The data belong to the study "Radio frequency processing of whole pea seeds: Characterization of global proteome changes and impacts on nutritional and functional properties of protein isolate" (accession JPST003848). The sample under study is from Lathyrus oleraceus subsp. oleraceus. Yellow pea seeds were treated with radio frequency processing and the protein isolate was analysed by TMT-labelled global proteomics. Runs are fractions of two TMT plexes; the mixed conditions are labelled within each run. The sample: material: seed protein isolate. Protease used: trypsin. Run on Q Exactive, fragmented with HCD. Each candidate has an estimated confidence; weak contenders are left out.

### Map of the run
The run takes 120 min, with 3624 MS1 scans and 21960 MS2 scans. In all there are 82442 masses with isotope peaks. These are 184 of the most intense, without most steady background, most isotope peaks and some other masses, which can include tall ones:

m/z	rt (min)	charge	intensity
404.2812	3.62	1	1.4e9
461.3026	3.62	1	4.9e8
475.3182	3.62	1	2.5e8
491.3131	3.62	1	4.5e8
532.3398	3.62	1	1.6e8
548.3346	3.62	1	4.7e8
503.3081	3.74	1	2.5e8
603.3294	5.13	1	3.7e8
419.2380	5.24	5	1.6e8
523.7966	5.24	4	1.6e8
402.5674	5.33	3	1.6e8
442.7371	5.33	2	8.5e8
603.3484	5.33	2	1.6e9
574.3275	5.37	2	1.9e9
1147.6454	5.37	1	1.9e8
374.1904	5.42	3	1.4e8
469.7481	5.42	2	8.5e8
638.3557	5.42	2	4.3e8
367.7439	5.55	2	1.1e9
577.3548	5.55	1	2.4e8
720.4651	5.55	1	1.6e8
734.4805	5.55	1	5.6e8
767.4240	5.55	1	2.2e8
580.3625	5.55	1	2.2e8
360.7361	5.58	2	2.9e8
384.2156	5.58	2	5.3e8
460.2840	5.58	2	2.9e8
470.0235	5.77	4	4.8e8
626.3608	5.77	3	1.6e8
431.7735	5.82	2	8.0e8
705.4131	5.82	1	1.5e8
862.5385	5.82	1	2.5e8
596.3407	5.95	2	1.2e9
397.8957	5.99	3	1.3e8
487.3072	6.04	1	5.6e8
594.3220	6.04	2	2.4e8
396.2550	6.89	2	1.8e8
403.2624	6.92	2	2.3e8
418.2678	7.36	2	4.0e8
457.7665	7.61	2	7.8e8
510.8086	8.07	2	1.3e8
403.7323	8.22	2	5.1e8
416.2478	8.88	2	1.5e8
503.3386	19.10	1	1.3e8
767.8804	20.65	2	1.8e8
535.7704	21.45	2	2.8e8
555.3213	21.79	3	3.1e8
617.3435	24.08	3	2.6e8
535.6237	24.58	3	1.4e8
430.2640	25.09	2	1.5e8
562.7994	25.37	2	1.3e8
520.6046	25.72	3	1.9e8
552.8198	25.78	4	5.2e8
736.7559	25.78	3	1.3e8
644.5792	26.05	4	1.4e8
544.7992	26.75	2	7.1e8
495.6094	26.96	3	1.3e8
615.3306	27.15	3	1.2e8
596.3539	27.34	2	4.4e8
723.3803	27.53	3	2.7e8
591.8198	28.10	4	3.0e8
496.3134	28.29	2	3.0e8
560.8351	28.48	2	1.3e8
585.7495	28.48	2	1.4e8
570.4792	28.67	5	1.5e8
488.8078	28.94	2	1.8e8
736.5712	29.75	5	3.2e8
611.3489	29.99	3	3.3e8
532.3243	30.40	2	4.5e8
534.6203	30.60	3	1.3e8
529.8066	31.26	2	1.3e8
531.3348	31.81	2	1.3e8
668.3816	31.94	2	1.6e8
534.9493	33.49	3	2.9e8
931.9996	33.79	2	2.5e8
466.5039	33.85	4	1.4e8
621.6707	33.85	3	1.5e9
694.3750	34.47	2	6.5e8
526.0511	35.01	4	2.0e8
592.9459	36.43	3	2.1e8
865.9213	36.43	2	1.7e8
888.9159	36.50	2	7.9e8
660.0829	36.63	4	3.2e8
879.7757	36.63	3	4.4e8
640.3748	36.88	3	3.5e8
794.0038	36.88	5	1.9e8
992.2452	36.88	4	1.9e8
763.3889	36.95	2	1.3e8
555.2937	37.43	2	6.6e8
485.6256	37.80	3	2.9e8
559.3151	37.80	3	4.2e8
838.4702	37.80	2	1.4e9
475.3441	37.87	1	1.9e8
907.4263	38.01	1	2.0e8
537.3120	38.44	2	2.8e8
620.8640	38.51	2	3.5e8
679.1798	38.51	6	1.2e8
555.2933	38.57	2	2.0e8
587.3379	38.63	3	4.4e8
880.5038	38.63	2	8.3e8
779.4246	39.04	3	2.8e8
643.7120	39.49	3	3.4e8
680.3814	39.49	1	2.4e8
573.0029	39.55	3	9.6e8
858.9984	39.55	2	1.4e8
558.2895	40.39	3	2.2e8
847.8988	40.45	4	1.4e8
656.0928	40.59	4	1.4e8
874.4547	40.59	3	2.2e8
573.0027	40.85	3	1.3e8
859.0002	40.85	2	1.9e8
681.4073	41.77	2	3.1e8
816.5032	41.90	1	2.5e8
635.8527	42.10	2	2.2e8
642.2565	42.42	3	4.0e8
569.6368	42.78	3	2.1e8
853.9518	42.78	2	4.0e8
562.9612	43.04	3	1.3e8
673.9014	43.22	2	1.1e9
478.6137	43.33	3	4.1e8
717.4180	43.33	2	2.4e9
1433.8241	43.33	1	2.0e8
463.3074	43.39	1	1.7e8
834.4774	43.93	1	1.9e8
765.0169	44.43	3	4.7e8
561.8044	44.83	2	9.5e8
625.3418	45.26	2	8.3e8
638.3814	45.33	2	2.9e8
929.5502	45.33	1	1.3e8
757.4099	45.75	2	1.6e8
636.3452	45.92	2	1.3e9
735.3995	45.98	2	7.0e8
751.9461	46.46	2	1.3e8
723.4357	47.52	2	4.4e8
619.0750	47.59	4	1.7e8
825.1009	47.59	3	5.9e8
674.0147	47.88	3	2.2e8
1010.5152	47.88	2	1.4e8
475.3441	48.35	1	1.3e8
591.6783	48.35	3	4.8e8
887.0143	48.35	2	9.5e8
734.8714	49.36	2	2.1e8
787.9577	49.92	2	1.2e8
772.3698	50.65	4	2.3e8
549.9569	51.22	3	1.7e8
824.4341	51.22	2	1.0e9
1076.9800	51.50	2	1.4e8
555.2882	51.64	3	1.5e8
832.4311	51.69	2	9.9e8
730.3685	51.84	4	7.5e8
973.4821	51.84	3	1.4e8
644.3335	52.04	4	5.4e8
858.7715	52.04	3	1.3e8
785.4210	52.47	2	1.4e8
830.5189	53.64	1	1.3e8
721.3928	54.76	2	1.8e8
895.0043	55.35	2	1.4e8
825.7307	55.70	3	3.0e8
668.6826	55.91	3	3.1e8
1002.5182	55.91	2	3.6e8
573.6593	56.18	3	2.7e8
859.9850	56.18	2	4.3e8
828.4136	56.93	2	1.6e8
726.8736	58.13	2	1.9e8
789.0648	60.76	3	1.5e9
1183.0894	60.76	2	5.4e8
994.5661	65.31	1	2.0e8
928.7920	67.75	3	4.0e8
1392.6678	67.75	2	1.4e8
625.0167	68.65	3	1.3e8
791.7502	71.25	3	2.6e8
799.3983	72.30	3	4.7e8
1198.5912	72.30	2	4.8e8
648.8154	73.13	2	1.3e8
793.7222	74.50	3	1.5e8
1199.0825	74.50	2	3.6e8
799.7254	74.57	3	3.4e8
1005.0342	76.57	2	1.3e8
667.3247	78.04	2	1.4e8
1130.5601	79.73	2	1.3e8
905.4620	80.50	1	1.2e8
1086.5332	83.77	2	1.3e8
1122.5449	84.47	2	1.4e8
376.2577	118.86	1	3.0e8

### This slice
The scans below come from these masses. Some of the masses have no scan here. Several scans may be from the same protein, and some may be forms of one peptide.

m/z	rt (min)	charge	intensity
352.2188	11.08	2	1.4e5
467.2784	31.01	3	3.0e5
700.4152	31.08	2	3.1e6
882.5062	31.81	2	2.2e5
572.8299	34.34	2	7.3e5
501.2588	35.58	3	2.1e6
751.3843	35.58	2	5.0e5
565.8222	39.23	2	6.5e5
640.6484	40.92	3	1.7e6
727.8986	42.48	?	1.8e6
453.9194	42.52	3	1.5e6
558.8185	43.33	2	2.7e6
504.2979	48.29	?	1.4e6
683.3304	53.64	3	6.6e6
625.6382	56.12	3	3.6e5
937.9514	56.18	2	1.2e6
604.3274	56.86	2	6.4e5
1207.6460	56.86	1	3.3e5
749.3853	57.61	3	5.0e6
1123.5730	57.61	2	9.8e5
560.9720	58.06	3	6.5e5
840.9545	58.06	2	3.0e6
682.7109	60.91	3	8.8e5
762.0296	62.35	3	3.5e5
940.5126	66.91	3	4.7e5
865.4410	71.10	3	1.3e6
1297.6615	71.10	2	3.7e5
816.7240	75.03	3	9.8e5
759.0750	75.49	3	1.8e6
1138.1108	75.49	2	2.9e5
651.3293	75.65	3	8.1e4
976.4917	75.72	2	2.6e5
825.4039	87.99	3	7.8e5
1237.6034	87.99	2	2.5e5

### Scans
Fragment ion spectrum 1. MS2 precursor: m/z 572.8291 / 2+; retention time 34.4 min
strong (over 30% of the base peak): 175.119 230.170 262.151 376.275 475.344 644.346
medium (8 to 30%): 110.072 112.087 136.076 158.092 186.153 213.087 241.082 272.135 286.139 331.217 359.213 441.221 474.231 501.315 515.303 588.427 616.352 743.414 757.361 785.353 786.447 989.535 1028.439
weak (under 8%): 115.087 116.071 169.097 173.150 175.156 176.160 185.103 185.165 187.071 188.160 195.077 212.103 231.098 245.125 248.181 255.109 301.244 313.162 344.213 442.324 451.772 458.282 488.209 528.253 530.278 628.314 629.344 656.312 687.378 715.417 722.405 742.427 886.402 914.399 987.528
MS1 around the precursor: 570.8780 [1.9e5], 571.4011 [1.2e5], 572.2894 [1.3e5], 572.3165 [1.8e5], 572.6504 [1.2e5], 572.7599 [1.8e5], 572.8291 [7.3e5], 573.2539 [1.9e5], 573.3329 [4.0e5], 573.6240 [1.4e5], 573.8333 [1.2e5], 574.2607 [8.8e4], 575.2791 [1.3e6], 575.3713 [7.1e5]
Best candidate: [TMT6plex]-EVGEVINR
Conf.: 0.90
Other contenders: none
Source protein: Methionine aminopeptidase (KIW84_076421, A0A9D4ZZE9)
Peaks accounted for: imm R-NH3 at 112.087; y1-NH3 at 158.092; y1 at 175.119; intact tag at 230.170; y2-NH3 at 272.135; int(VGE) at 286.139; a1 at 331.217; b1 at 359.213; b2 at 458.282; y4 at 501.315; b3 at 515.303; a4 at 616.352; b4 at 644.346; y6 at 687.378; a5 at 715.417; b5 at 743.414; y7 at 786.447

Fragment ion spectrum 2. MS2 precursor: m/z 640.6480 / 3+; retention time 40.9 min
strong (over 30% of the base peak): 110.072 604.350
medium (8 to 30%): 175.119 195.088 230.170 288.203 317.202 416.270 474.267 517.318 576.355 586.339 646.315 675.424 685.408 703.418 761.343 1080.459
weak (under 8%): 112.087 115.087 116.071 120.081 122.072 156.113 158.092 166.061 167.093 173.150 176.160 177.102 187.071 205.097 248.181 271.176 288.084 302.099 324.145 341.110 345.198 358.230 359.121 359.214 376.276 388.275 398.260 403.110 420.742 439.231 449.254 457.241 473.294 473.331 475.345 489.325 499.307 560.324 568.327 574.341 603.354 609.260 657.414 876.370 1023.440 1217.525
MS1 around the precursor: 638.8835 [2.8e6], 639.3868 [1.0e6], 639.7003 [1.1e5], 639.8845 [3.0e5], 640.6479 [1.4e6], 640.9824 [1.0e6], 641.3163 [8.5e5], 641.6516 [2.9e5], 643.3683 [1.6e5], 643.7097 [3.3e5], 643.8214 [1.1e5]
Best candidate: [TMT6plex]-SVTSVHGFDDGDGEIR
Conf.: 0.99
Other contenders: none
Source protein: Abscisic acid receptor pyl1 (KIW84_023948, A0A9D5BCH6)
Peaks accounted for: imm H at 110.072; imm R-NH3 at 112.087; imm F at 120.081; y1-NH3 at 158.092; int(HG-CO) at 167.093; y1 at 175.119; int(GF-CO) at 177.102; int(GE) at 187.071; int(HG) at 195.088; int(GF) at 205.097; intact tag at 230.170; y2-NH3 at 271.176; int(DDG) at 288.084; y2 at 288.203; int(DGE) at 302.099; b1 at 317.202; int(GDGE) at 359.121; a2 at 388.275; b2-H2O at 398.260; int(DDGD) at 403.110; b2 at 416.270; b6++ at 420.742; b7++ at 449.254; y4-NH3 at 457.241; y4 at 474.267; a3 at 489.325; b3-H2O at 499.307; b3 at 517.318; a4 at 576.355; b4-H2O at 586.339; b4 at 604.350; y11++ at 609.260; y6 at 646.315; a5 at 675.424; b5-H2O at 685.408; b5 at 703.418; y7 at 761.343; y8 at 876.370; y9 at 1023.440; y10 at 1080.459; y11 at 1217.525

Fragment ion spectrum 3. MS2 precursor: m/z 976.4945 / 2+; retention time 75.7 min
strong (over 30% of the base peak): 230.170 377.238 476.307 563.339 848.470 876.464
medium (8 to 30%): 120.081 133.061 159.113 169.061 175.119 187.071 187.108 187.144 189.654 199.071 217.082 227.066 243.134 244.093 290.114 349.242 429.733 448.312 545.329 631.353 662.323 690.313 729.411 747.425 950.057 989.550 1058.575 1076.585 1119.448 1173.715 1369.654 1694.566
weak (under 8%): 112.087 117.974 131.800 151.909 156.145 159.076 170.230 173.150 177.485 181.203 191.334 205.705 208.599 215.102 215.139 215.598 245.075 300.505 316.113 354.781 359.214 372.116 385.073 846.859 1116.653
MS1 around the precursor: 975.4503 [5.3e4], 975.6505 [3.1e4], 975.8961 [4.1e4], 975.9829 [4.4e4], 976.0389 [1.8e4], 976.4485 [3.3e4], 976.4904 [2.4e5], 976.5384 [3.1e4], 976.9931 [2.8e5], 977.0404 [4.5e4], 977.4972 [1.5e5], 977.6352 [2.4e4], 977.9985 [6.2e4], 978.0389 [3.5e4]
Best candidate: [TMT6plex]-FVSPSEISVDTIEGEN
Conf.: 0.90
Other contenders: none
Source protein: Dihydrolipoyl dehydrogenase, mitochondrial (LPD, P31023)
Peaks accounted for: imm F at 120.081; y1 at 133.061; int(EG-CO) at 159.076; int(VS-CO) at 159.113; int(EG-H2O) at 169.061; int(EG) at 187.071; int(VS) at 187.108; int(TI-CO) at 187.144; int(SE-H2O) at 199.071; int(VD) at 215.102; int(TI) at 215.139; int(SE) at 217.082; intact tag at 230.170; int(EI) at 243.134; y2-H2O at 244.093; y2-NH3 at 245.075; int(EGE) at 316.113; a1 at 349.242; b1 at 377.238; a2 at 448.312; b2 at 476.307; b3-H2O at 545.329; b3 at 563.339; b5-H2O at 729.411; b5 at 747.425; a6 at 848.470; b6 at 876.464; b7 at 989.550; b8-H2O at 1058.575; b8 at 1076.585

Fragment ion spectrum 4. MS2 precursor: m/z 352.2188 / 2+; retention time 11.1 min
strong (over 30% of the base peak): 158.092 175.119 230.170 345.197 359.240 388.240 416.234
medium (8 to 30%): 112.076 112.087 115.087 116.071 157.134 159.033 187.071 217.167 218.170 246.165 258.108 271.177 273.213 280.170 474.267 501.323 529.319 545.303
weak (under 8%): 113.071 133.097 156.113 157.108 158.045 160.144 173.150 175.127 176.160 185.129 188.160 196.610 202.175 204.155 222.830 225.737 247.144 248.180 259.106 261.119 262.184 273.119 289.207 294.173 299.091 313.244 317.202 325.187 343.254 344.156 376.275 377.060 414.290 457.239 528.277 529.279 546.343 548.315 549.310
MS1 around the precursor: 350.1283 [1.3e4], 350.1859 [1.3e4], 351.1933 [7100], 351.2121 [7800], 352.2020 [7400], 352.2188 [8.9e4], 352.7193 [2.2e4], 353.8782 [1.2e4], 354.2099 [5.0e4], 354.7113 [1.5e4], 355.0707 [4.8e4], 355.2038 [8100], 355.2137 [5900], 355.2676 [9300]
Best candidate: unknown

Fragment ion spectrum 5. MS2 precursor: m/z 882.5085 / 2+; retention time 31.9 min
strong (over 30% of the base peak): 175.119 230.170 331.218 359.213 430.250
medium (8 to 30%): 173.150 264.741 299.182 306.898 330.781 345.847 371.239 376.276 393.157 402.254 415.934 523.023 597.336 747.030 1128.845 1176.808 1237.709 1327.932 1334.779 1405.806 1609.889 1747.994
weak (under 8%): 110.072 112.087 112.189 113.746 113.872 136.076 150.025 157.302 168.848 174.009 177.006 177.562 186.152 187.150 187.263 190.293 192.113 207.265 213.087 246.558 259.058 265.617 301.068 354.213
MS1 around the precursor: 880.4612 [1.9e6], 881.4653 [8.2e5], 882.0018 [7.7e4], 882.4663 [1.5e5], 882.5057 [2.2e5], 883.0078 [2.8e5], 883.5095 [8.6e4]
Best candidate: [TMT6plex]-EAPPGEK[TMT6plex]PEPVR
Conf.: 0.99
Other contenders: none
Source protein: a variant or close relative of 40S ribosomal protein S15-4 (KIW84_061584, A0A9D4W5F4)
Peaks accounted for: imm R-NH3 at 112.087; y1 at 175.119; intact tag at 230.170; a1 at 331.218; y3-NH3 at 354.213; b1 at 359.213; y3 at 371.239; a2 at 402.254; b2 at 430.250; y5 at 597.336; y9 at 1237.709; y11 at 1405.806

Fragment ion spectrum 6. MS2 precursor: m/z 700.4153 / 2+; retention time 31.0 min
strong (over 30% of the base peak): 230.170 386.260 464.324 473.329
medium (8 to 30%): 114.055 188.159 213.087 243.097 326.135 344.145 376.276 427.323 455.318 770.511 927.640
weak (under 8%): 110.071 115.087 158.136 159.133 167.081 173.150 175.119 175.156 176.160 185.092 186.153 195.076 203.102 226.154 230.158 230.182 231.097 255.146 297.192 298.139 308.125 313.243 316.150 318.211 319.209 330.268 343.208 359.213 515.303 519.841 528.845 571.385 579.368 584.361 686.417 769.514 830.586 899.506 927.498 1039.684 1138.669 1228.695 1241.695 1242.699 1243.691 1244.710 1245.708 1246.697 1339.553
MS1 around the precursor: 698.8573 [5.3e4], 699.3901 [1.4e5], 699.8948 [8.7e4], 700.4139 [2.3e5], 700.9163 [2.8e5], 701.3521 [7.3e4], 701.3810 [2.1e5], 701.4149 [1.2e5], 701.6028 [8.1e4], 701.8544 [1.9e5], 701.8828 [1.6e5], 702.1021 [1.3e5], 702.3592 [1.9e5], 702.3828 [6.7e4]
Best candidate: [Acetyl]-AETEPK[TMT6plex]PK[TMT6plex]
Conf.: 0.99
Other contenders: none
Source protein: Uncharacterized protein (KIW84_045845, A0A9D4XJL4)
Peaks accounted for: b1 at 114.055; int(ET-CO) at 203.102; int(ET-H2O) at 213.087; intact tag at 230.170; int(ET) at 231.097; b2 at 243.097; a3 at 316.150; b3-H2O at 326.135; b3 at 344.145; y1 at 376.276; y2-H2O at 455.318; y4++ at 464.324; y2 at 473.329; y5-H2O++ at 519.841; y5++ at 528.845; y6++ at 579.368; int(EPK[TMT6plex]) at 584.361; y3 at 830.586; a6 at 899.506; b6 at 927.498; y4 at 927.640

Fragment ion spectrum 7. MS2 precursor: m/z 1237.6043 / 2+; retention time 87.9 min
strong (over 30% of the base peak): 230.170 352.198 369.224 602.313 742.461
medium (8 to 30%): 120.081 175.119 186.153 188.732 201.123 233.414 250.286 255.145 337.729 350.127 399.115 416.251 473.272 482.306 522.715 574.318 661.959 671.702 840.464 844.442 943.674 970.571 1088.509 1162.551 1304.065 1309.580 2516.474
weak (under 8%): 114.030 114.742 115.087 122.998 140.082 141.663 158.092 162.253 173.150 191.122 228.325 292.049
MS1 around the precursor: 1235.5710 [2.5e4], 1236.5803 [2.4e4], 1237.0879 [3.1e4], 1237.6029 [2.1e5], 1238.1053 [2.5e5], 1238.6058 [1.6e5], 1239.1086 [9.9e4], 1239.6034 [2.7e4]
Best candidate: [TMT6plex]-WGELEEDDGEDLDFLLPPR
Conf.: 0.99
Other contenders: none
Source protein: Eukaryotic translation initiation factor 3 subunit G (KIW84_070070, A0A9D4VF16)
Peaks accounted for: imm F at 120.081; y1-NH3 at 158.092; y1 at 175.119; intact tag at 230.170; y2-NH3 at 255.145; y3-NH3 at 352.198; y3 at 369.224; b1 at 416.251; b2 at 473.272; y4 at 482.306; a3 at 574.318; b3 at 602.313; y6 at 742.461; y7-NH3 at 840.464; b5 at 844.442; y8 at 970.571; b7 at 1088.509

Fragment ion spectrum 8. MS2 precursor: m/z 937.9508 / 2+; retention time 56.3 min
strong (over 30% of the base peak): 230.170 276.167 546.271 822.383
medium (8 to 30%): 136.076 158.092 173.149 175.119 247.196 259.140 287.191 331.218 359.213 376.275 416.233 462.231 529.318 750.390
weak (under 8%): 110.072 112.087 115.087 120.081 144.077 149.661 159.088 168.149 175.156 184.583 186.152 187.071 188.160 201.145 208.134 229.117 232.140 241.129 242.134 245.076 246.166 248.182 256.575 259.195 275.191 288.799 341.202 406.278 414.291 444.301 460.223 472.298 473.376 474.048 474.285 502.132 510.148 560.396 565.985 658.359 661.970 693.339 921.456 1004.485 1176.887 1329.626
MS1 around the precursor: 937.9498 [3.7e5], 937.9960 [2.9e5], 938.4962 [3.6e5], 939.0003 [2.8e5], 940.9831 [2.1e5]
Best candidate: [TMT6plex]-GSGDFEVTYLDADTR
Conf.: 0.99
Other contenders: none
Source protein: Plastid-lipid-associated protein 6 (KIW84_063637, A0A9D5A532)
Peaks accounted for: imm R-NH3 at 112.087; imm F at 120.081; imm Y at 136.076; y1-NH3 at 158.092; y1 at 175.119; int(DA) at 187.071; int(EV) at 229.117; intact tag at 230.170; y2-NH3 at 259.140; a1 at 259.195; y2 at 276.167; b1 at 287.191; y4 at 462.231; b4 at 546.271; b5 at 693.339; b6 at 822.383; b7 at 921.456; b8-H2O at 1004.485; y11 at 1329.626

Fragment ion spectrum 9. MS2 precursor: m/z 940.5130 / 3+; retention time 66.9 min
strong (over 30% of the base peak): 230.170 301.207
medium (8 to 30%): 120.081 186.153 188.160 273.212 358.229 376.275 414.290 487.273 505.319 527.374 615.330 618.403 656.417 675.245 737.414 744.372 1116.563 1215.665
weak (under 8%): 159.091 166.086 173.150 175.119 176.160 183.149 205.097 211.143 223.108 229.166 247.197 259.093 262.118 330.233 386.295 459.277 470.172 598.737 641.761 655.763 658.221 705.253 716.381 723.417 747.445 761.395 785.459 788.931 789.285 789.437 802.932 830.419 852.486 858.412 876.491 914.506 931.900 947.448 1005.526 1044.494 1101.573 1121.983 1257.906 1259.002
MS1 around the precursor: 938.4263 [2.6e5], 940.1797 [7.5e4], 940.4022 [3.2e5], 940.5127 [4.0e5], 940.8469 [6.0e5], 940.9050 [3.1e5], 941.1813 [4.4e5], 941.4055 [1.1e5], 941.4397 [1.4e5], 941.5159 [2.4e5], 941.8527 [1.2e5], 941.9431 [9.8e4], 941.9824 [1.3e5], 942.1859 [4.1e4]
Best candidate: [TMT6plex]-ALLEEESDK[TMT6plex]MPIEEEIEK[TMT6plex]
Conf.: 0.99
Other contenders: none
Source protein: C3H1-type domain-containing protein (KIW84_061898, A0A9D5A4U1)
Peaks accounted for: intact tag at 230.170; a1 at 273.212; b1 at 301.207; y1 at 376.275; a2 at 386.295; b2 at 414.290; y2 at 505.319; b3 at 527.374; y3 at 618.403; b4 at 656.417; b9++ at 737.414; y4 at 747.445; b5 at 785.459; b10++ at 802.932; y10++ at 852.486; y5 at 876.491; b6 at 914.506; y6 at 1005.526; b15++ at 1101.573; b8 at 1116.563; y8 at 1215.665

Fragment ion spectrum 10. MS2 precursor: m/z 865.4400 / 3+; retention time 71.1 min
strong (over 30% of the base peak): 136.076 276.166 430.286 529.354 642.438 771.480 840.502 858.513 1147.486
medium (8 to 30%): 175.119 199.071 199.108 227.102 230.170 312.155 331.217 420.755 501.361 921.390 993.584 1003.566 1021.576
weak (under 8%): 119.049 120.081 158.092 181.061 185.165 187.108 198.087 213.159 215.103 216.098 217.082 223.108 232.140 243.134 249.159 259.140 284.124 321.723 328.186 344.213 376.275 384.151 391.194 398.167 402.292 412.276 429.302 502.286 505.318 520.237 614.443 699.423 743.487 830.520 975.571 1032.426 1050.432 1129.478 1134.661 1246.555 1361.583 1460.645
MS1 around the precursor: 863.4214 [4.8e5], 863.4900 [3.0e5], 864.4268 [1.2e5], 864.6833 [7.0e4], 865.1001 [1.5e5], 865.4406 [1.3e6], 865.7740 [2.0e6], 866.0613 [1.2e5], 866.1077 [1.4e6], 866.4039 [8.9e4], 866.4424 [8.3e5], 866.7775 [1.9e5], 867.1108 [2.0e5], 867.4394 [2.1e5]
Best candidate: [TMT6plex]-TVVLESYIVDVPEGNTEEDTR
Conf.: 0.99
Other contenders: none
Source protein: Abscisic acid receptor pyl1 (KIW84_023948, A0A9D5BCH6)
Peaks accounted for: imm Y at 136.076; y1-NH3 at 158.092; y1 at 175.119; int(VL-CO) at 185.165; int(VD-CO) at 187.108; int(NT-H2O) at 198.087; int(ES-H2O) at 199.071; int(PE-CO) at 199.108; int(VL) at 213.159; int(VD) at 215.103; int(NT) at 216.098; int(ES) at 217.082; int(PE) at 227.102; intact tag at 230.170; int(LE) at 243.134; y2-NH3 at 259.140; y2 at 276.166; int(PEG) at 284.124; int(DVP) at 312.155; int(IVD) at 328.186; b1 at 331.217; y3 at 391.194; int(PEGN) at 398.167; a2 at 402.292; b2-H2O at 412.276; b2 at 430.286; a3 at 501.361; y4 at 520.237; b3 at 529.354; a4 at 614.443; b4 at 642.438; a5 at 743.487; b5 at 771.480; a6 at 830.520; b6-H2O at 840.502; b6 at 858.513; y8 at 921.390; a7 at 993.584; b7-H2O at 1003.566; b7 at 1021.576; y9-H2O at 1032.426; y9 at 1050.432; y10-H2O at 1129.478; b8 at 1134.661; y10 at 1147.486; y11 at 1246.555; y12 at 1361.583; y13 at 1460.645

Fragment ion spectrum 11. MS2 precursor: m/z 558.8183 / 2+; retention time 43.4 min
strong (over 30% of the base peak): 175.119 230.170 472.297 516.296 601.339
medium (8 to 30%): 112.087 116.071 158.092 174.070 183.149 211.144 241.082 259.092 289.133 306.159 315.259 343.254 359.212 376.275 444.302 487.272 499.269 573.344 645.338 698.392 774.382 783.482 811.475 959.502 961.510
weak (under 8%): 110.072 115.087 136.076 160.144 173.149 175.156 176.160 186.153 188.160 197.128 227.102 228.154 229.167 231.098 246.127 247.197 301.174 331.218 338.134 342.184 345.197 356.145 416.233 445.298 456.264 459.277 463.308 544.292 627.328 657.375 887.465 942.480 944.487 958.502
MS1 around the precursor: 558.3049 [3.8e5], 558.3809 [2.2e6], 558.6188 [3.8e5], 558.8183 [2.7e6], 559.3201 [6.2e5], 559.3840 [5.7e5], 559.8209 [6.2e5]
Best candidate: [TMT6plex]-IEEPIMR
Conf.: 0.98
Other contenders: none
Source protein: Aspartyl aminopeptidase (KIW84_054054, A0A9D4WUR9)
Peaks accounted for: imm R-NH3 at 112.087; y1-NH3 at 158.092; y1 at 175.119; int(PI-CO) at 183.149; int(PI) at 211.144; int(EP) at 227.102; intact tag at 230.170; int(EE-CO) at 231.098; int(EE-H2O) at 241.082; int(EE) at 259.092; y2-NH3 at 289.133; y2 at 306.159; a1 at 315.259; int(EEP-H2O) at 338.134; int(PIM) at 342.184; b1 at 343.254; int(EEP) at 356.145; a2 at 444.302; b2 at 472.297; y4-NH3 at 499.269; y4 at 516.296; a3 at 573.344; b3 at 601.339; y5-H2O at 627.328; y5 at 645.338; b4 at 698.392; y6 at 774.382; a5 at 783.482; b5 at 811.475

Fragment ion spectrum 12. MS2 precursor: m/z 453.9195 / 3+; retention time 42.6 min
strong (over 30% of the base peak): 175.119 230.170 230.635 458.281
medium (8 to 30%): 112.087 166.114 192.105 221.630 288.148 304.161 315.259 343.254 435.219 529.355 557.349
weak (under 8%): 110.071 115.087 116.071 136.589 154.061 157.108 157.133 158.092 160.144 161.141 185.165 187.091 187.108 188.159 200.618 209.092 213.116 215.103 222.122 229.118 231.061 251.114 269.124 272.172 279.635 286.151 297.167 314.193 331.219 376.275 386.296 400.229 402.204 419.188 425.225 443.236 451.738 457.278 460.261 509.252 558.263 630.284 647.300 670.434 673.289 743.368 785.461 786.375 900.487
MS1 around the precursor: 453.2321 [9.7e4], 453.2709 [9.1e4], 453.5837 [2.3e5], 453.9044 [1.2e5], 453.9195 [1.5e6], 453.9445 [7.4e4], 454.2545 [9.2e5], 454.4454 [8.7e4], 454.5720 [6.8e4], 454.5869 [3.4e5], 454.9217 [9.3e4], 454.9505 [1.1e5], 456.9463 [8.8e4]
Best candidate: [TMT6plex]-LDVLDDERR
Conf.: 0.99
Other contenders: none
Source protein: Abscisic acid receptor pyl1 (KIW84_023948, A0A9D5BCH6)
Peaks accounted for: imm R-NH3 at 112.087; y1-H2O at 157.108; y1-NH3 at 158.092; y2++ at 166.114; y1 at 175.119; int(DV-CO) at 187.108; int(DV) at 215.103; y3-H2O++ at 221.630; y3-NH3++ at 222.122; int(LD) at 229.118; intact tag at 230.170; y3++ at 230.635; int(DD) at 231.061; y4-NH3++ at 279.635; int(ER) at 286.151; y4++ at 288.148; y2-NH3 at 314.193; a1 at 315.259; y2 at 331.219; b1 at 343.254; y6++ at 402.204; y3-NH3 at 443.236; y7++ at 451.738; b2 at 458.281; y3 at 460.261; y8++ at 509.252; a3 at 529.355; b3 at 557.349; y4-NH3 at 558.263; b4 at 670.434; y5-NH3 at 673.289; b5 at 785.461; y6-NH3 at 786.375; b6 at 900.487

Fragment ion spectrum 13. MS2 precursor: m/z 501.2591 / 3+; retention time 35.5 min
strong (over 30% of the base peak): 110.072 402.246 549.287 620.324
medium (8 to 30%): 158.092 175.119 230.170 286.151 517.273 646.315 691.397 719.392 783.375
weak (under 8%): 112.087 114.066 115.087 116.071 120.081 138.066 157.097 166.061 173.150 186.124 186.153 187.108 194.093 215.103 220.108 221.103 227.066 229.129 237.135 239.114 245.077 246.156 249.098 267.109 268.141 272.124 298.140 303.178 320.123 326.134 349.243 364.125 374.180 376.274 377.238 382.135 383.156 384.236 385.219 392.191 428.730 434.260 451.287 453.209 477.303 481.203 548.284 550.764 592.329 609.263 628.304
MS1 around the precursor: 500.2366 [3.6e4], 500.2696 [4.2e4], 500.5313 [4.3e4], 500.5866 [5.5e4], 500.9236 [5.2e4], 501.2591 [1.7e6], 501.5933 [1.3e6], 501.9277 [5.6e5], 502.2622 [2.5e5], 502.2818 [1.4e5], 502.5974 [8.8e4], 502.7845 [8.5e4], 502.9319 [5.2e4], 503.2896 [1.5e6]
Best candidate: [TMT6plex]-FGDAVHEDVGAR
Conf.: 0.99
Other contenders: none
Source protein: Eukaryotic translation initiation factor 3 subunit G (KIW84_070070, A0A9D4VF16)
Peaks accounted for: imm H at 110.072; imm R-NH3 at 112.087; imm F at 120.081; int(VG) at 157.097; y1-NH3 at 158.092; y1 at 175.119; int(DV-CO) at 187.108; int(DV) at 215.103; int(ED-H2O) at 227.066; y2-NH3 at 229.129; intact tag at 230.170; int(VH) at 237.135; int(HE-CO) at 239.114; int(ED) at 245.077; y2 at 246.156; int(HE-H2O) at 249.098; int(HE) at 267.109; int(DVG) at 272.124; y3-NH3 at 286.151; y3 at 303.178; a1 at 349.243; int(HED-H2O) at 364.125; b1 at 377.238; int(HED) at 382.135; y4-H2O at 384.236; y4-NH3 at 385.219; y7++ at 392.191; y4 at 402.246; b6++ at 428.730; b2 at 434.260; int(VHED) at 481.203; y5 at 517.273; b3 at 549.287; b8++ at 550.764; a4 at 592.329; b4 at 620.324; y6-H2O at 628.304; y6 at 646.315; a5 at 691.397; b5 at 719.392; y7 at 783.375

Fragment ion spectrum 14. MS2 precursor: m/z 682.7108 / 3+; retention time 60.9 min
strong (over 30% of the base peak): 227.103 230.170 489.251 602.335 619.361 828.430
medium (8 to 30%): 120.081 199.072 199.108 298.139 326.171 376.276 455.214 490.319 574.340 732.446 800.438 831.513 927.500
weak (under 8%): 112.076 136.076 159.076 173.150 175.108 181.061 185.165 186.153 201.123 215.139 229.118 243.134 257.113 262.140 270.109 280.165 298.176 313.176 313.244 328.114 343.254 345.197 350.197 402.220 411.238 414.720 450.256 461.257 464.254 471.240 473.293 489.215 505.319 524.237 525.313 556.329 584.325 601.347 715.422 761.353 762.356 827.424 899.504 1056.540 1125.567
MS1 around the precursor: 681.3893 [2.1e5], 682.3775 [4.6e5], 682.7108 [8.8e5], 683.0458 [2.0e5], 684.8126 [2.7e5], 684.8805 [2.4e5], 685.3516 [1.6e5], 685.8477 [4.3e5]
Best candidate: [TMT6plex]-DGSIPEVESAVIENK[TMT6plex] picked at isotope +1
Conf.: 0.99
Other contenders: none
Source protein: Chalcone-flavonone isomerase family protein (KIW84_066409, A0A9D5ABK6)
Peaks accounted for: int(SA) at 159.076; int(PE-CO) at 199.108; int(SI) at 201.123; int(IE-CO) at 215.139; int(PE) at 227.103; int(EV) at 229.118; intact tag at 230.170; int(IE) at 243.134; int(SIP-H2O) at 280.165; int(SIP) at 298.176; int(PEV) at 326.171; b1 at 345.197; y1 at 376.276; b2 at 402.220; int(PEVE) at 455.214; a3 at 461.257; b3-H2O at 471.240; y2-NH3 at 473.293; b3 at 489.251; y2 at 490.319; a4 at 574.340; b4-H2O at 584.325; y3-H2O at 601.347; b4 at 602.335; y3 at 619.361; y4-NH3 at 715.422; y4 at 732.446; a6 at 800.438; b6 at 828.430; y5 at 831.513; a7 at 899.504; b7 at 927.500; b8 at 1056.540; b9-H2O at 1125.567

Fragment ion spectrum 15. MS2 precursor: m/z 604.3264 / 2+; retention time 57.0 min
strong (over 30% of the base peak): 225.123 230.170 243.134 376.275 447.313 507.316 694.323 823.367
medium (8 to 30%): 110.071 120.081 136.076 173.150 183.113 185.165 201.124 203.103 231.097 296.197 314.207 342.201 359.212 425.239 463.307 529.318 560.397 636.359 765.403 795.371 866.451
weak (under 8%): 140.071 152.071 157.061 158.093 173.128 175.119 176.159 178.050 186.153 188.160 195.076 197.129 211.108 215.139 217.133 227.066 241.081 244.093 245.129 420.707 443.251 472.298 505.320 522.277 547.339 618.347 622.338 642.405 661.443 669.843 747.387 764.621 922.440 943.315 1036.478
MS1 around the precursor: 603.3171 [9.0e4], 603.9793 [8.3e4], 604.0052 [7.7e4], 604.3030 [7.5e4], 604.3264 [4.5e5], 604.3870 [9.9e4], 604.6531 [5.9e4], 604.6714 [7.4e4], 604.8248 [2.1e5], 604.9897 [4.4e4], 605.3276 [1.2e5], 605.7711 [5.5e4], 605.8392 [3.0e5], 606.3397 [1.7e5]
Best candidate: [Acetyl]-SLVTEEMK[TMT6plex]
Conf.: 0.99
Other contenders: none
Source protein: Uncharacterized protein (KIW84_030368, A0A9D4XQA8)
Peaks accounted for: int(VT-CO) at 173.128; int(VT-H2O) at 183.113; int(VT) at 201.124; int(TE-CO) at 203.103; a2 at 215.139; b2-H2O at 225.123; intact tag at 230.170; int(TE) at 231.097; b2 at 243.134; a3 at 314.207; b3 at 342.201; y1 at 376.275; b4-H2O at 425.239; b4 at 443.251; y2 at 507.316; y3-H2O at 618.347; y3 at 636.359; y4-H2O at 747.387; y4 at 765.403; y5 at 866.451

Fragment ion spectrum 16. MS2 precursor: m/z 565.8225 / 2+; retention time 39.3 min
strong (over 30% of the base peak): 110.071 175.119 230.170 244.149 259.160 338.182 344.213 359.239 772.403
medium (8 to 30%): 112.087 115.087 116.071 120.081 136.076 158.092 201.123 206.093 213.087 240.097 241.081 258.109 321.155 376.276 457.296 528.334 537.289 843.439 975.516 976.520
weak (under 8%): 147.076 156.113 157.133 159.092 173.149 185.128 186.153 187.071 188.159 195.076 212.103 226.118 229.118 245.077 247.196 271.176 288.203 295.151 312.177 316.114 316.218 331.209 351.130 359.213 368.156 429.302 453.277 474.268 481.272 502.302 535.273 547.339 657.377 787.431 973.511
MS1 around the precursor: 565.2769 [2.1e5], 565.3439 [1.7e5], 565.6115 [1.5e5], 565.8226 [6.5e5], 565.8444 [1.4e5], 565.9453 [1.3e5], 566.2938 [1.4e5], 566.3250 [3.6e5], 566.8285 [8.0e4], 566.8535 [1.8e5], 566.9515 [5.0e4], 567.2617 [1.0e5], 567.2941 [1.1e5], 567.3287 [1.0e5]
Best candidate: [TMT6plex]-NLAEDALR
Conf.: 0.99
Other contenders: none
Source protein: Signal recognition particle subunit SRP68 (KIW84_071030, A0A9D4VHR4)
Peaks accounted for: imm R-NH3 at 112.087; y1-NH3 at 158.092; y1 at 175.119; intact tag at 230.170; y2-NH3 at 271.176; y2 at 288.203; int(AED) at 316.114; a1 at 316.218; b1 at 344.213; y3 at 359.239; a2 at 429.302; b2 at 457.296; y4 at 474.268; b3 at 528.334; b4 at 657.377; b5 at 772.403; y7 at 787.431; b6 at 843.439

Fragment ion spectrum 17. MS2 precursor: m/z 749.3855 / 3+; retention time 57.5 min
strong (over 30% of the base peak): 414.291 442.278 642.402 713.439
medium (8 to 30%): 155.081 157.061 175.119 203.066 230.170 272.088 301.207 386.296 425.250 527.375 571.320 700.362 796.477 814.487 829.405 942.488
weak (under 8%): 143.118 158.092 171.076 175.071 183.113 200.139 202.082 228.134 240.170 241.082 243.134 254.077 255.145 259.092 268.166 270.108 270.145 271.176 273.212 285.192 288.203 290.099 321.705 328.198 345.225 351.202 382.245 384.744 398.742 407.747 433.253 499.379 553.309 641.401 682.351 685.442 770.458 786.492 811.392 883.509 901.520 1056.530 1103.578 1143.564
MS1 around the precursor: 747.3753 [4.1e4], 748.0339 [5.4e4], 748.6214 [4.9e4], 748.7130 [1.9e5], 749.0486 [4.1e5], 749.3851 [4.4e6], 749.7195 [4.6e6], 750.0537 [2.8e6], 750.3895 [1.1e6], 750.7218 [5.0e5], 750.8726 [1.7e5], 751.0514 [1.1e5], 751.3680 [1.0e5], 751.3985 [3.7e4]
Best candidate: [TMT6plex]-ALIDATSSDSNLEEEPGIR
Conf.: 0.99
Other contenders: none
Source protein: Aspartyl aminopeptidase (KIW84_054054, A0A9D4WUR9)
Peaks accounted for: int(PG) at 155.081; int(SS-H2O) at 157.061; y1-NH3 at 158.092; int(SS) at 175.071; y1 at 175.119; int(NL-CO) at 200.139; int(SN) at 202.082; int(SD) at 203.066; int(NL) at 228.134; intact tag at 230.170; int(EE-H2O) at 241.082; int(LE) at 243.134; int(EE) at 259.092; int(PGI) at 268.166; y2-NH3 at 271.176; int(SSD-H2O) at 272.088; a1 at 273.212; y2 at 288.203; int(SSD) at 290.099; b1 at 301.207; y3-NH3 at 328.198; y3 at 345.225; a2 at 386.296; b2 at 414.291; y4-NH3 at 425.250; y4 at 442.278; a3 at 499.379; b3 at 527.375; y5-H2O at 553.309; y5 at 571.320; b4 at 642.402; y6-H2O at 682.351; a5 at 685.442; y6 at 700.362; b5 at 713.439; a6 at 786.492; b6-H2O at 796.477; y7-H2O at 811.392; b6 at 814.487; y7 at 829.405; b7-H2O at 883.509; b7 at 901.520; y8 at 942.488; y9 at 1056.530; b9 at 1103.578; y10 at 1143.564

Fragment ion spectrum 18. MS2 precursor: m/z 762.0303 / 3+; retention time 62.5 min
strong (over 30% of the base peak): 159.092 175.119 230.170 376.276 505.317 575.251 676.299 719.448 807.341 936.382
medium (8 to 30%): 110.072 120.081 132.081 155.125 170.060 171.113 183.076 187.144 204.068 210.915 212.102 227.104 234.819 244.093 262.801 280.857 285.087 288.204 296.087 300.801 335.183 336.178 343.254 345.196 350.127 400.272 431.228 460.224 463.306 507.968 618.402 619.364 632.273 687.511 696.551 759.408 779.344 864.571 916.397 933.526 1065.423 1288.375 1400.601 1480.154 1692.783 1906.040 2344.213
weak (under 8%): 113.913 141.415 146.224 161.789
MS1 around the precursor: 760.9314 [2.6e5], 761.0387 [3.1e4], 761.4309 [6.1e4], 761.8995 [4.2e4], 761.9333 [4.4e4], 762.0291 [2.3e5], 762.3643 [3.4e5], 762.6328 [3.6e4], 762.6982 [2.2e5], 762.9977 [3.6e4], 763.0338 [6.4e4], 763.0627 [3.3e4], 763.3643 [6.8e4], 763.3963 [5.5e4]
Best candidate: [TMT6plex]-DDDTMEEWDQATLEK[TMT6plex]
Conf.: 0.99
Other contenders: none
Source protein: C3H1-type domain-containing protein (KIW84_061898, A0A9D5A4U1)
Peaks accounted for: imm W at 159.092; intact tag at 230.170; int(DQ) at 244.093; b1 at 345.196; y1 at 376.276; b2 at 460.224; y2 at 505.317; b3 at 575.251; y3 at 618.402; b4 at 676.299; y4 at 719.448; a5 at 779.344; b5 at 807.341; b6 at 936.382; b7 at 1065.423

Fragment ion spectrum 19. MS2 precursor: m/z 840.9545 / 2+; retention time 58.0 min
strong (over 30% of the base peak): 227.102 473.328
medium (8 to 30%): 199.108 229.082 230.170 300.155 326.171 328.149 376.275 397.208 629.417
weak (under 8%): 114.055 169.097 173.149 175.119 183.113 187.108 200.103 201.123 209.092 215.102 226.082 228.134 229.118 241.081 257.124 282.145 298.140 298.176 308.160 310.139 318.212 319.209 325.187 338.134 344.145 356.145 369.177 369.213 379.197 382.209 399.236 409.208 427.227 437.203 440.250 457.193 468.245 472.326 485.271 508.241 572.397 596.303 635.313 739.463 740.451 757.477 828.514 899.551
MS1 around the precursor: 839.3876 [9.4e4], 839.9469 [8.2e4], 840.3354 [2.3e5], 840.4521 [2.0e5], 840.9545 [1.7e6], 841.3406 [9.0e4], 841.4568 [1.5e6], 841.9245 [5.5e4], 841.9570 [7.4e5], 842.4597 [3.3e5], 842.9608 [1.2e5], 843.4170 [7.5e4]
Best candidate: [Acetyl]-ADVEPEVAAQGVPK[TMT6plex]
Conf.: 0.99
Other contenders: none
Source protein: 40S ribosomal protein S15-4 (KIW84_061584, A0A9D4W5F4)
Peaks accounted for: b1 at 114.055; int(DV-CO) at 187.108; int(EP-CO) at 199.108; int(AQ) at 200.103; int(VE-CO) at 201.123; int(EP-H2O) at 209.092; int(DV) at 215.102; int(EP) at 227.102; b2 at 229.082; int(VE) at 229.118; intact tag at 230.170; int(AQG) at 257.124; a3 at 300.155; int(VEP-H2O) at 308.160; b3-H2O at 310.139; int(VEP) at 326.171; b3 at 328.149; int(EPE-H2O) at 338.134; int(DVE) at 344.145; int(EPE) at 356.145; y1 at 376.275; int(QGVP) at 382.209; int(PEVA) at 397.208; b4 at 457.193; int(PEVAA) at 468.245; y2 at 473.328; y3 at 572.397; int(PEVAAQ) at 596.303; y4 at 629.417; y5-NH3 at 740.451; y5 at 757.477; y6 at 828.514; y7 at 899.551

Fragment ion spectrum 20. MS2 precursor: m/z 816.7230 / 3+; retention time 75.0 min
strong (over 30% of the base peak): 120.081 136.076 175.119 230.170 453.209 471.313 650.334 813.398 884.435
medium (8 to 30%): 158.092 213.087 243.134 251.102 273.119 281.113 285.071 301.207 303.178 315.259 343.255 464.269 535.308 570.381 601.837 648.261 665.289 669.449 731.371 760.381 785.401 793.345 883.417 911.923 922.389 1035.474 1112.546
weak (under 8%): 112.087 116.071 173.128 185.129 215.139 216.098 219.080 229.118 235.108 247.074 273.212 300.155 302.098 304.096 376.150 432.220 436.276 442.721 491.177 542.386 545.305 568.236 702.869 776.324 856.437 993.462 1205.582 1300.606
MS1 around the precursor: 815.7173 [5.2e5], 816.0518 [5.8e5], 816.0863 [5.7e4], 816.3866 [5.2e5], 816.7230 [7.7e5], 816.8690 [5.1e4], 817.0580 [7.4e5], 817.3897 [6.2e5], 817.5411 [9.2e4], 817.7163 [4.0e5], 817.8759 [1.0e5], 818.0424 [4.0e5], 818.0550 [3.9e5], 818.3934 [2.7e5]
Best candidate: [TMT6plex]-AYADYALDMGIIEQPDYDR
Conf.: 0.99
Other contenders: none
Source protein: Carboxypeptidase (KIW84_064906, A0A9D4WDI8)
Peaks accounted for: imm R-NH3 at 112.087; imm Y at 136.076; y1-NH3 at 158.092; y1 at 175.119; int(AL) at 185.129; int(PD) at 213.087; int(IE-CO) at 215.139; int(DM-CO) at 219.080; int(LD) at 229.118; intact tag at 230.170; int(YA) at 235.108; int(IE) at 243.134; int(DM) at 247.074; y2-NH3 at 273.119; a1 at 273.212; int(ALD) at 300.155; b1 at 301.207; int(DMG) at 304.096; int(PDY) at 376.150; a2 at 436.276; y3 at 453.209; b2 at 464.269; int(PDYD) at 491.177; b3 at 535.308; y4 at 568.236; y5-NH3 at 648.261; b4 at 650.334; y5 at 665.289; y6-NH3 at 776.324; a5 at 785.401; y6 at 793.345; b5 at 813.398; a6 at 856.437; b6 at 884.435; y7 at 922.389; y8 at 1035.474; b8 at 1112.546; y10 at 1205.582; b10 at 1300.606

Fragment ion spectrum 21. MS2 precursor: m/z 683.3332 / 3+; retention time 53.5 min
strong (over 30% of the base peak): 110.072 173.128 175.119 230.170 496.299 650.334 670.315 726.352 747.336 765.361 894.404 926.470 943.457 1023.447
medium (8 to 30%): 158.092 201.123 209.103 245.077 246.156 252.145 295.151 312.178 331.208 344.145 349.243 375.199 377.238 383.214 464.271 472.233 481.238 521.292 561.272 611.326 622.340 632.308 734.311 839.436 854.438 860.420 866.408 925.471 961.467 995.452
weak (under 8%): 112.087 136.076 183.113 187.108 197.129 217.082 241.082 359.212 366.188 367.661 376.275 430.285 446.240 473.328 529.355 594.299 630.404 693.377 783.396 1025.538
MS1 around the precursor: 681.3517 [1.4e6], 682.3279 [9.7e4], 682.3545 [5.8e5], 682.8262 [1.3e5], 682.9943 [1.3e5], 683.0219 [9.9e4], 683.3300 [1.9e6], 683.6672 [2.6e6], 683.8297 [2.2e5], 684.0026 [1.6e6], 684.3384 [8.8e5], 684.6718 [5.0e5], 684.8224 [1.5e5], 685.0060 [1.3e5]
Best candidate: [TMT6plex]-FSGEDEEVSIDDLAHR
Conf.: 0.99
Other contenders: none
Source protein: Carboxypeptidase (KIW84_064906, A0A9D4WDI8)
Peaks accounted for: imm H at 110.072; imm R-NH3 at 112.087; y1-NH3 at 158.092; int(SI-CO) at 173.128; y1 at 175.119; int(SI-H2O) at 183.113; int(VS) at 187.108; int(SI) at 201.123; int(AH) at 209.103; int(ED-CO) at 217.082; intact tag at 230.170; int(ED) at 245.077; y2-NH3 at 295.151; y2 at 312.178; int(IDD) at 344.145; a1 at 349.243; y3-NH3 at 366.188; b1 at 377.238; y3 at 383.214; b2 at 464.271; y4 at 496.299; b3 at 521.292; y5-NH3 at 594.299; y5 at 611.326; a4 at 622.340; b4 at 650.334; y6 at 726.352; b5 at 765.361; y7 at 839.436; a6 at 866.408; b6 at 894.404; y8 at 926.470; a7 at 995.452; b7 at 1023.447; y9 at 1025.538

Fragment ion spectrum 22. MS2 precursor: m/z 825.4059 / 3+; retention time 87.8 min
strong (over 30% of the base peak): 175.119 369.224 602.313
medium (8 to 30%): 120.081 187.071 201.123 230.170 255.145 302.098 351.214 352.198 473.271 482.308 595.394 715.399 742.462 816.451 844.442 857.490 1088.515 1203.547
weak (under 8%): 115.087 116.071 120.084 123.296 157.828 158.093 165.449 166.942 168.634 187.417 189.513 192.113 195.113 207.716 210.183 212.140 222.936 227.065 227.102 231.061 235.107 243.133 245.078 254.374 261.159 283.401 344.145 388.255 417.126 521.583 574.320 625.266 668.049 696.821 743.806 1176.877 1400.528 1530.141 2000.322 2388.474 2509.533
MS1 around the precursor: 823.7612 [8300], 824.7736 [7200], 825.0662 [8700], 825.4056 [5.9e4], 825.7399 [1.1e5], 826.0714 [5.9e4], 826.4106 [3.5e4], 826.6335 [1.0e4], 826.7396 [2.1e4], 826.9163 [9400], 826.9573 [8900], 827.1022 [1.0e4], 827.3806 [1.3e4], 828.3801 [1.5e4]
The same neutral mass as scan 7, in a different charge state and at about the same time. The peaks in common include that scan's b2, b3, b5, b7, y1, y3, y4 and y6.
Best candidate: [TMT6plex]-WGELEEDDGEDLDFLLPPR
Conf.: 0.99
Other contenders: none
Source protein: Eukaryotic translation initiation factor 3 subunit G (KIW84_070070, A0A9D4VF16)
Peaks accounted for: imm F at 120.081; y1-NH3 at 158.093; y1 at 175.119; int(GE) at 187.071; int(PP) at 195.113; int(ED-H2O) at 227.065; intact tag at 230.170; int(DD) at 231.061; int(EL) at 243.133; int(ED) at 245.078; y2-NH3 at 255.145; int(FL) at 261.159; int(DGE) at 302.098; int(DLD) at 344.145; y3-H2O at 351.214; y3-NH3 at 352.198; y3 at 369.224; a1 at 388.255; int(EDDG) at 417.126; b2 at 473.271; y4 at 482.308; a3 at 574.320; y5 at 595.394; b3 at 602.313; b4 at 715.399; y6 at 742.462; a5 at 816.451; b5 at 844.442; y7 at 857.490; b7 at 1088.515; b8 at 1203.547

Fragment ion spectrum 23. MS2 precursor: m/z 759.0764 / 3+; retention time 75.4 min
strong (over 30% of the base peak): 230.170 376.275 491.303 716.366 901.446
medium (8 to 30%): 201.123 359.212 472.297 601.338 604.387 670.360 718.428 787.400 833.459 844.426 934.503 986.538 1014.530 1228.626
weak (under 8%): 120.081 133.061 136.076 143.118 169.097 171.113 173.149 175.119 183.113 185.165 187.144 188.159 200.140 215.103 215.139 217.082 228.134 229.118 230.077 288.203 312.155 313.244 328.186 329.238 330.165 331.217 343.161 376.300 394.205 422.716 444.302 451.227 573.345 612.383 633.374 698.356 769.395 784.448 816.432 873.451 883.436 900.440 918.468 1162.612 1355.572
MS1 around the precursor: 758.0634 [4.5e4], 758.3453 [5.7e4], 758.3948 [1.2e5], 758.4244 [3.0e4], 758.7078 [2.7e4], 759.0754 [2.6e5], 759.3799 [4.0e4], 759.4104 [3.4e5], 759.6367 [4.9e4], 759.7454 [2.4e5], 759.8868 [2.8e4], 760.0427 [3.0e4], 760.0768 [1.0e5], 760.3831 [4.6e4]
Best candidate: [TMT6plex]-ELEDAGGLVDLTDNLDK[TMT6plex]
Conf.: 0.99
Other contenders: none
Source protein: Plastid-lipid-associated protein 6 (KIW84_063637, A0A9D5A532)
Peaks accounted for: int(GL-CO) at 143.118; int(GL) at 171.113; int(LT-CO) at 187.144; int(NL-CO) at 200.140; int(DL-CO) at 201.123; int(VD) at 215.103; int(LT) at 215.139; int(TD) at 217.082; int(NL) at 228.134; int(DL) at 229.118; int(DN) at 230.077; intact tag at 230.170; int(DLT-H2O) at 312.155; int(LVD) at 328.186; int(DLT) at 330.165; a1 at 331.217; int(DNL) at 343.161; b1 at 359.212; y1 at 376.275; a2 at 444.302; b2 at 472.297; y2 at 491.303; a3 at 573.345; b3 at 601.338; y3 at 604.387; b4-H2O at 698.356; b4 at 716.366; y4 at 718.428; b5-H2O at 769.395; b5 at 787.400; y5-NH3 at 816.432; y5 at 833.459; b6 at 844.426; a7 at 873.451; b7-H2O at 883.436; b7 at 901.446; y6 at 934.503; a8 at 986.538; b8 at 1014.530; y8 at 1162.612; b10 at 1228.626

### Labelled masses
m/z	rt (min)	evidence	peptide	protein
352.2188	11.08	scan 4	not assigned	-
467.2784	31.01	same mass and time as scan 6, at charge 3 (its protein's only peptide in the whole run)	[Acetyl]-AETEPK[TMT6plex]PK[TMT6plex]	Uncharacterized protein (A0A9D4XJL4) (rests on one peptide)
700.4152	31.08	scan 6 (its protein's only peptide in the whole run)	[Acetyl]-AETEPK[TMT6plex]PK[TMT6plex]	Uncharacterized protein (A0A9D4XJL4) (rests on one peptide)
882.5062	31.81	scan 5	[TMT6plex]-EAPPGEK[TMT6plex]PEPVR	a variant or close relative of 40S ribosomal protein S15-4 (A0A9D4W5F4)
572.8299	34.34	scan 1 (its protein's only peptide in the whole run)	[TMT6plex]-EVGEVINR	Methionine aminopeptidase (A0A9D4ZZE9) (rests on one peptide)
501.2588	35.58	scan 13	[TMT6plex]-FGDAVHEDVGAR	Eukaryotic translation initiation factor 3 subunit G (A0A9D4VF16)
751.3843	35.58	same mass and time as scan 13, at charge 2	[TMT6plex]-FGDAVHEDVGAR	Eukaryotic translation initiation factor 3 subunit G (A0A9D4VF16)
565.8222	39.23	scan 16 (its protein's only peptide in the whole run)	[TMT6plex]-NLAEDALR	Signal recognition particle subunit SRP68 (A0A9D4VHR4) (rests on one peptide)
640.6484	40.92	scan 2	[TMT6plex]-SVTSVHGFDDGDGEIR	Abscisic acid receptor pyl1 (A0A9D5BCH6)
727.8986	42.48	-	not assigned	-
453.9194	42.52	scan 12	[TMT6plex]-LDVLDDERR	Abscisic acid receptor pyl1 (A0A9D5BCH6)
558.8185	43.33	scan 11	[TMT6plex]-IEEPIMR	Aspartyl aminopeptidase (A0A9D4WUR9)
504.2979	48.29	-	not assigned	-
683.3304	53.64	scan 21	[TMT6plex]-FSGEDEEVSIDDLAHR	Carboxypeptidase (A0A9D4WDI8)
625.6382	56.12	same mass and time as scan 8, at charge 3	[TMT6plex]-GSGDFEVTYLDADTR	Plastid-lipid-associated protein 6 (A0A9D5A532)
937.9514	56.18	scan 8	[TMT6plex]-GSGDFEVTYLDADTR	Plastid-lipid-associated protein 6 (A0A9D5A532)
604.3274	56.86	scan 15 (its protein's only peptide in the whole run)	[Acetyl]-SLVTEEMK[TMT6plex]	Uncharacterized protein (A0A9D4XQA8) (rests on one peptide)
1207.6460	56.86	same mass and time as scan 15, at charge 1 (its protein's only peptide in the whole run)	[Acetyl]-SLVTEEMK[TMT6plex]	Uncharacterized protein (A0A9D4XQA8) (rests on one peptide)
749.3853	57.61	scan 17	[TMT6plex]-ALIDATSSDSNLEEEPGIR	Aspartyl aminopeptidase (A0A9D4WUR9)
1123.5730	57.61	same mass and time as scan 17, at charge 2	[TMT6plex]-ALIDATSSDSNLEEEPGIR	Aspartyl aminopeptidase (A0A9D4WUR9)
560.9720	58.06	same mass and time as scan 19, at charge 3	[Acetyl]-ADVEPEVAAQGVPK[TMT6plex]	40S ribosomal protein S15-4 (A0A9D4W5F4)
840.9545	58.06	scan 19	[Acetyl]-ADVEPEVAAQGVPK[TMT6plex]	40S ribosomal protein S15-4 (A0A9D4W5F4)
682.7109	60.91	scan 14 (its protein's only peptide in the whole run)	[TMT6plex]-DGSIPEVESAVIENK[TMT6plex] picked at isotope +1	Chalcone-flavonone isomerase family protein (A0A9D5ABK6) (rests on one peptide)
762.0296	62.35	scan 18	[TMT6plex]-DDDTMEEWDQATLEK[TMT6plex]	C3H1-type domain-containing protein (A0A9D5A4U1)
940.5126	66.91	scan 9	[TMT6plex]-ALLEEESDK[TMT6plex]MPIEEEIEK[TMT6plex]	C3H1-type domain-containing protein (A0A9D5A4U1)
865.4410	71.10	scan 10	[TMT6plex]-TVVLESYIVDVPEGNTEEDTR	Abscisic acid receptor pyl1 (A0A9D5BCH6)
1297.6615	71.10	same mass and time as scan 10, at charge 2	[TMT6plex]-TVVLESYIVDVPEGNTEEDTR	Abscisic acid receptor pyl1 (A0A9D5BCH6)
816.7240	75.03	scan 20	[TMT6plex]-AYADYALDMGIIEQPDYDR	Carboxypeptidase (A0A9D4WDI8)
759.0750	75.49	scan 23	[TMT6plex]-ELEDAGGLVDLTDNLDK[TMT6plex]	Plastid-lipid-associated protein 6 (A0A9D5A532)
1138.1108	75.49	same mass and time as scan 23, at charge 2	[TMT6plex]-ELEDAGGLVDLTDNLDK[TMT6plex]	Plastid-lipid-associated protein 6 (A0A9D5A532)
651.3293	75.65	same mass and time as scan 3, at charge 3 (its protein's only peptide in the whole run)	[TMT6plex]-FVSPSEISVDTIEGEN	LPD (rests on one peptide)
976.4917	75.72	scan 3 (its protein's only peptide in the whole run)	[TMT6plex]-FVSPSEISVDTIEGEN	LPD (rests on one peptide)
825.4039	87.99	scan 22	[TMT6plex]-WGELEEDDGEDLDFLLPPR	Eukaryotic translation initiation factor 3 subunit G (A0A9D4VF16)
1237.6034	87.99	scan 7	[TMT6plex]-WGELEEDDGEDLDFLLPPR	Eukaryotic translation initiation factor 3 subunit G (A0A9D4VF16)

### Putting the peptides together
- Scans 2, 10 and 12: 3 peptides of Abscisic acid receptor pyl1 (KIW84_023948, A0A9D5BCH6). These scans cover residues 127-135 and 153-189 of its 219 residues.
- Scans 5 and 19: 2 peptides of 40S ribosomal protein S15-4 (KIW84_061584, A0A9D4W5F4) or of its close relatives.
- Scans 7, 13 and 22: 2 peptides of Eukaryotic translation initiation factor 3 subunit G (KIW84_070070, A0A9D4VF16). These scans cover residues 12-30 and 84-95 of its 290 residues.
- Scans 8 and 23: 2 peptides of Plastid-lipid-associated protein 6 (KIW84_063637, A0A9D5A532). These scans cover residues 106-122 and 243-257 of its 272 residues.
- Scans 9 and 18: 2 peptides of C3H1-type domain-containing protein (KIW84_061898, A0A9D5A4U1). These scans cover residues 129-143 and 205-222 of its 358 residues.
- Scans 11 and 17: 2 peptides of Aspartyl aminopeptidase (KIW84_054054, A0A9D4WUR9). These scans cover residues 152-158 and 285-303 of its 487 residues.
- Scans 20 and 21: 2 peptides of Carboxypeptidase (KIW84_064906, A0A9D4WDI8). These scans cover residues 76-91 and 265-283 of its 502 residues.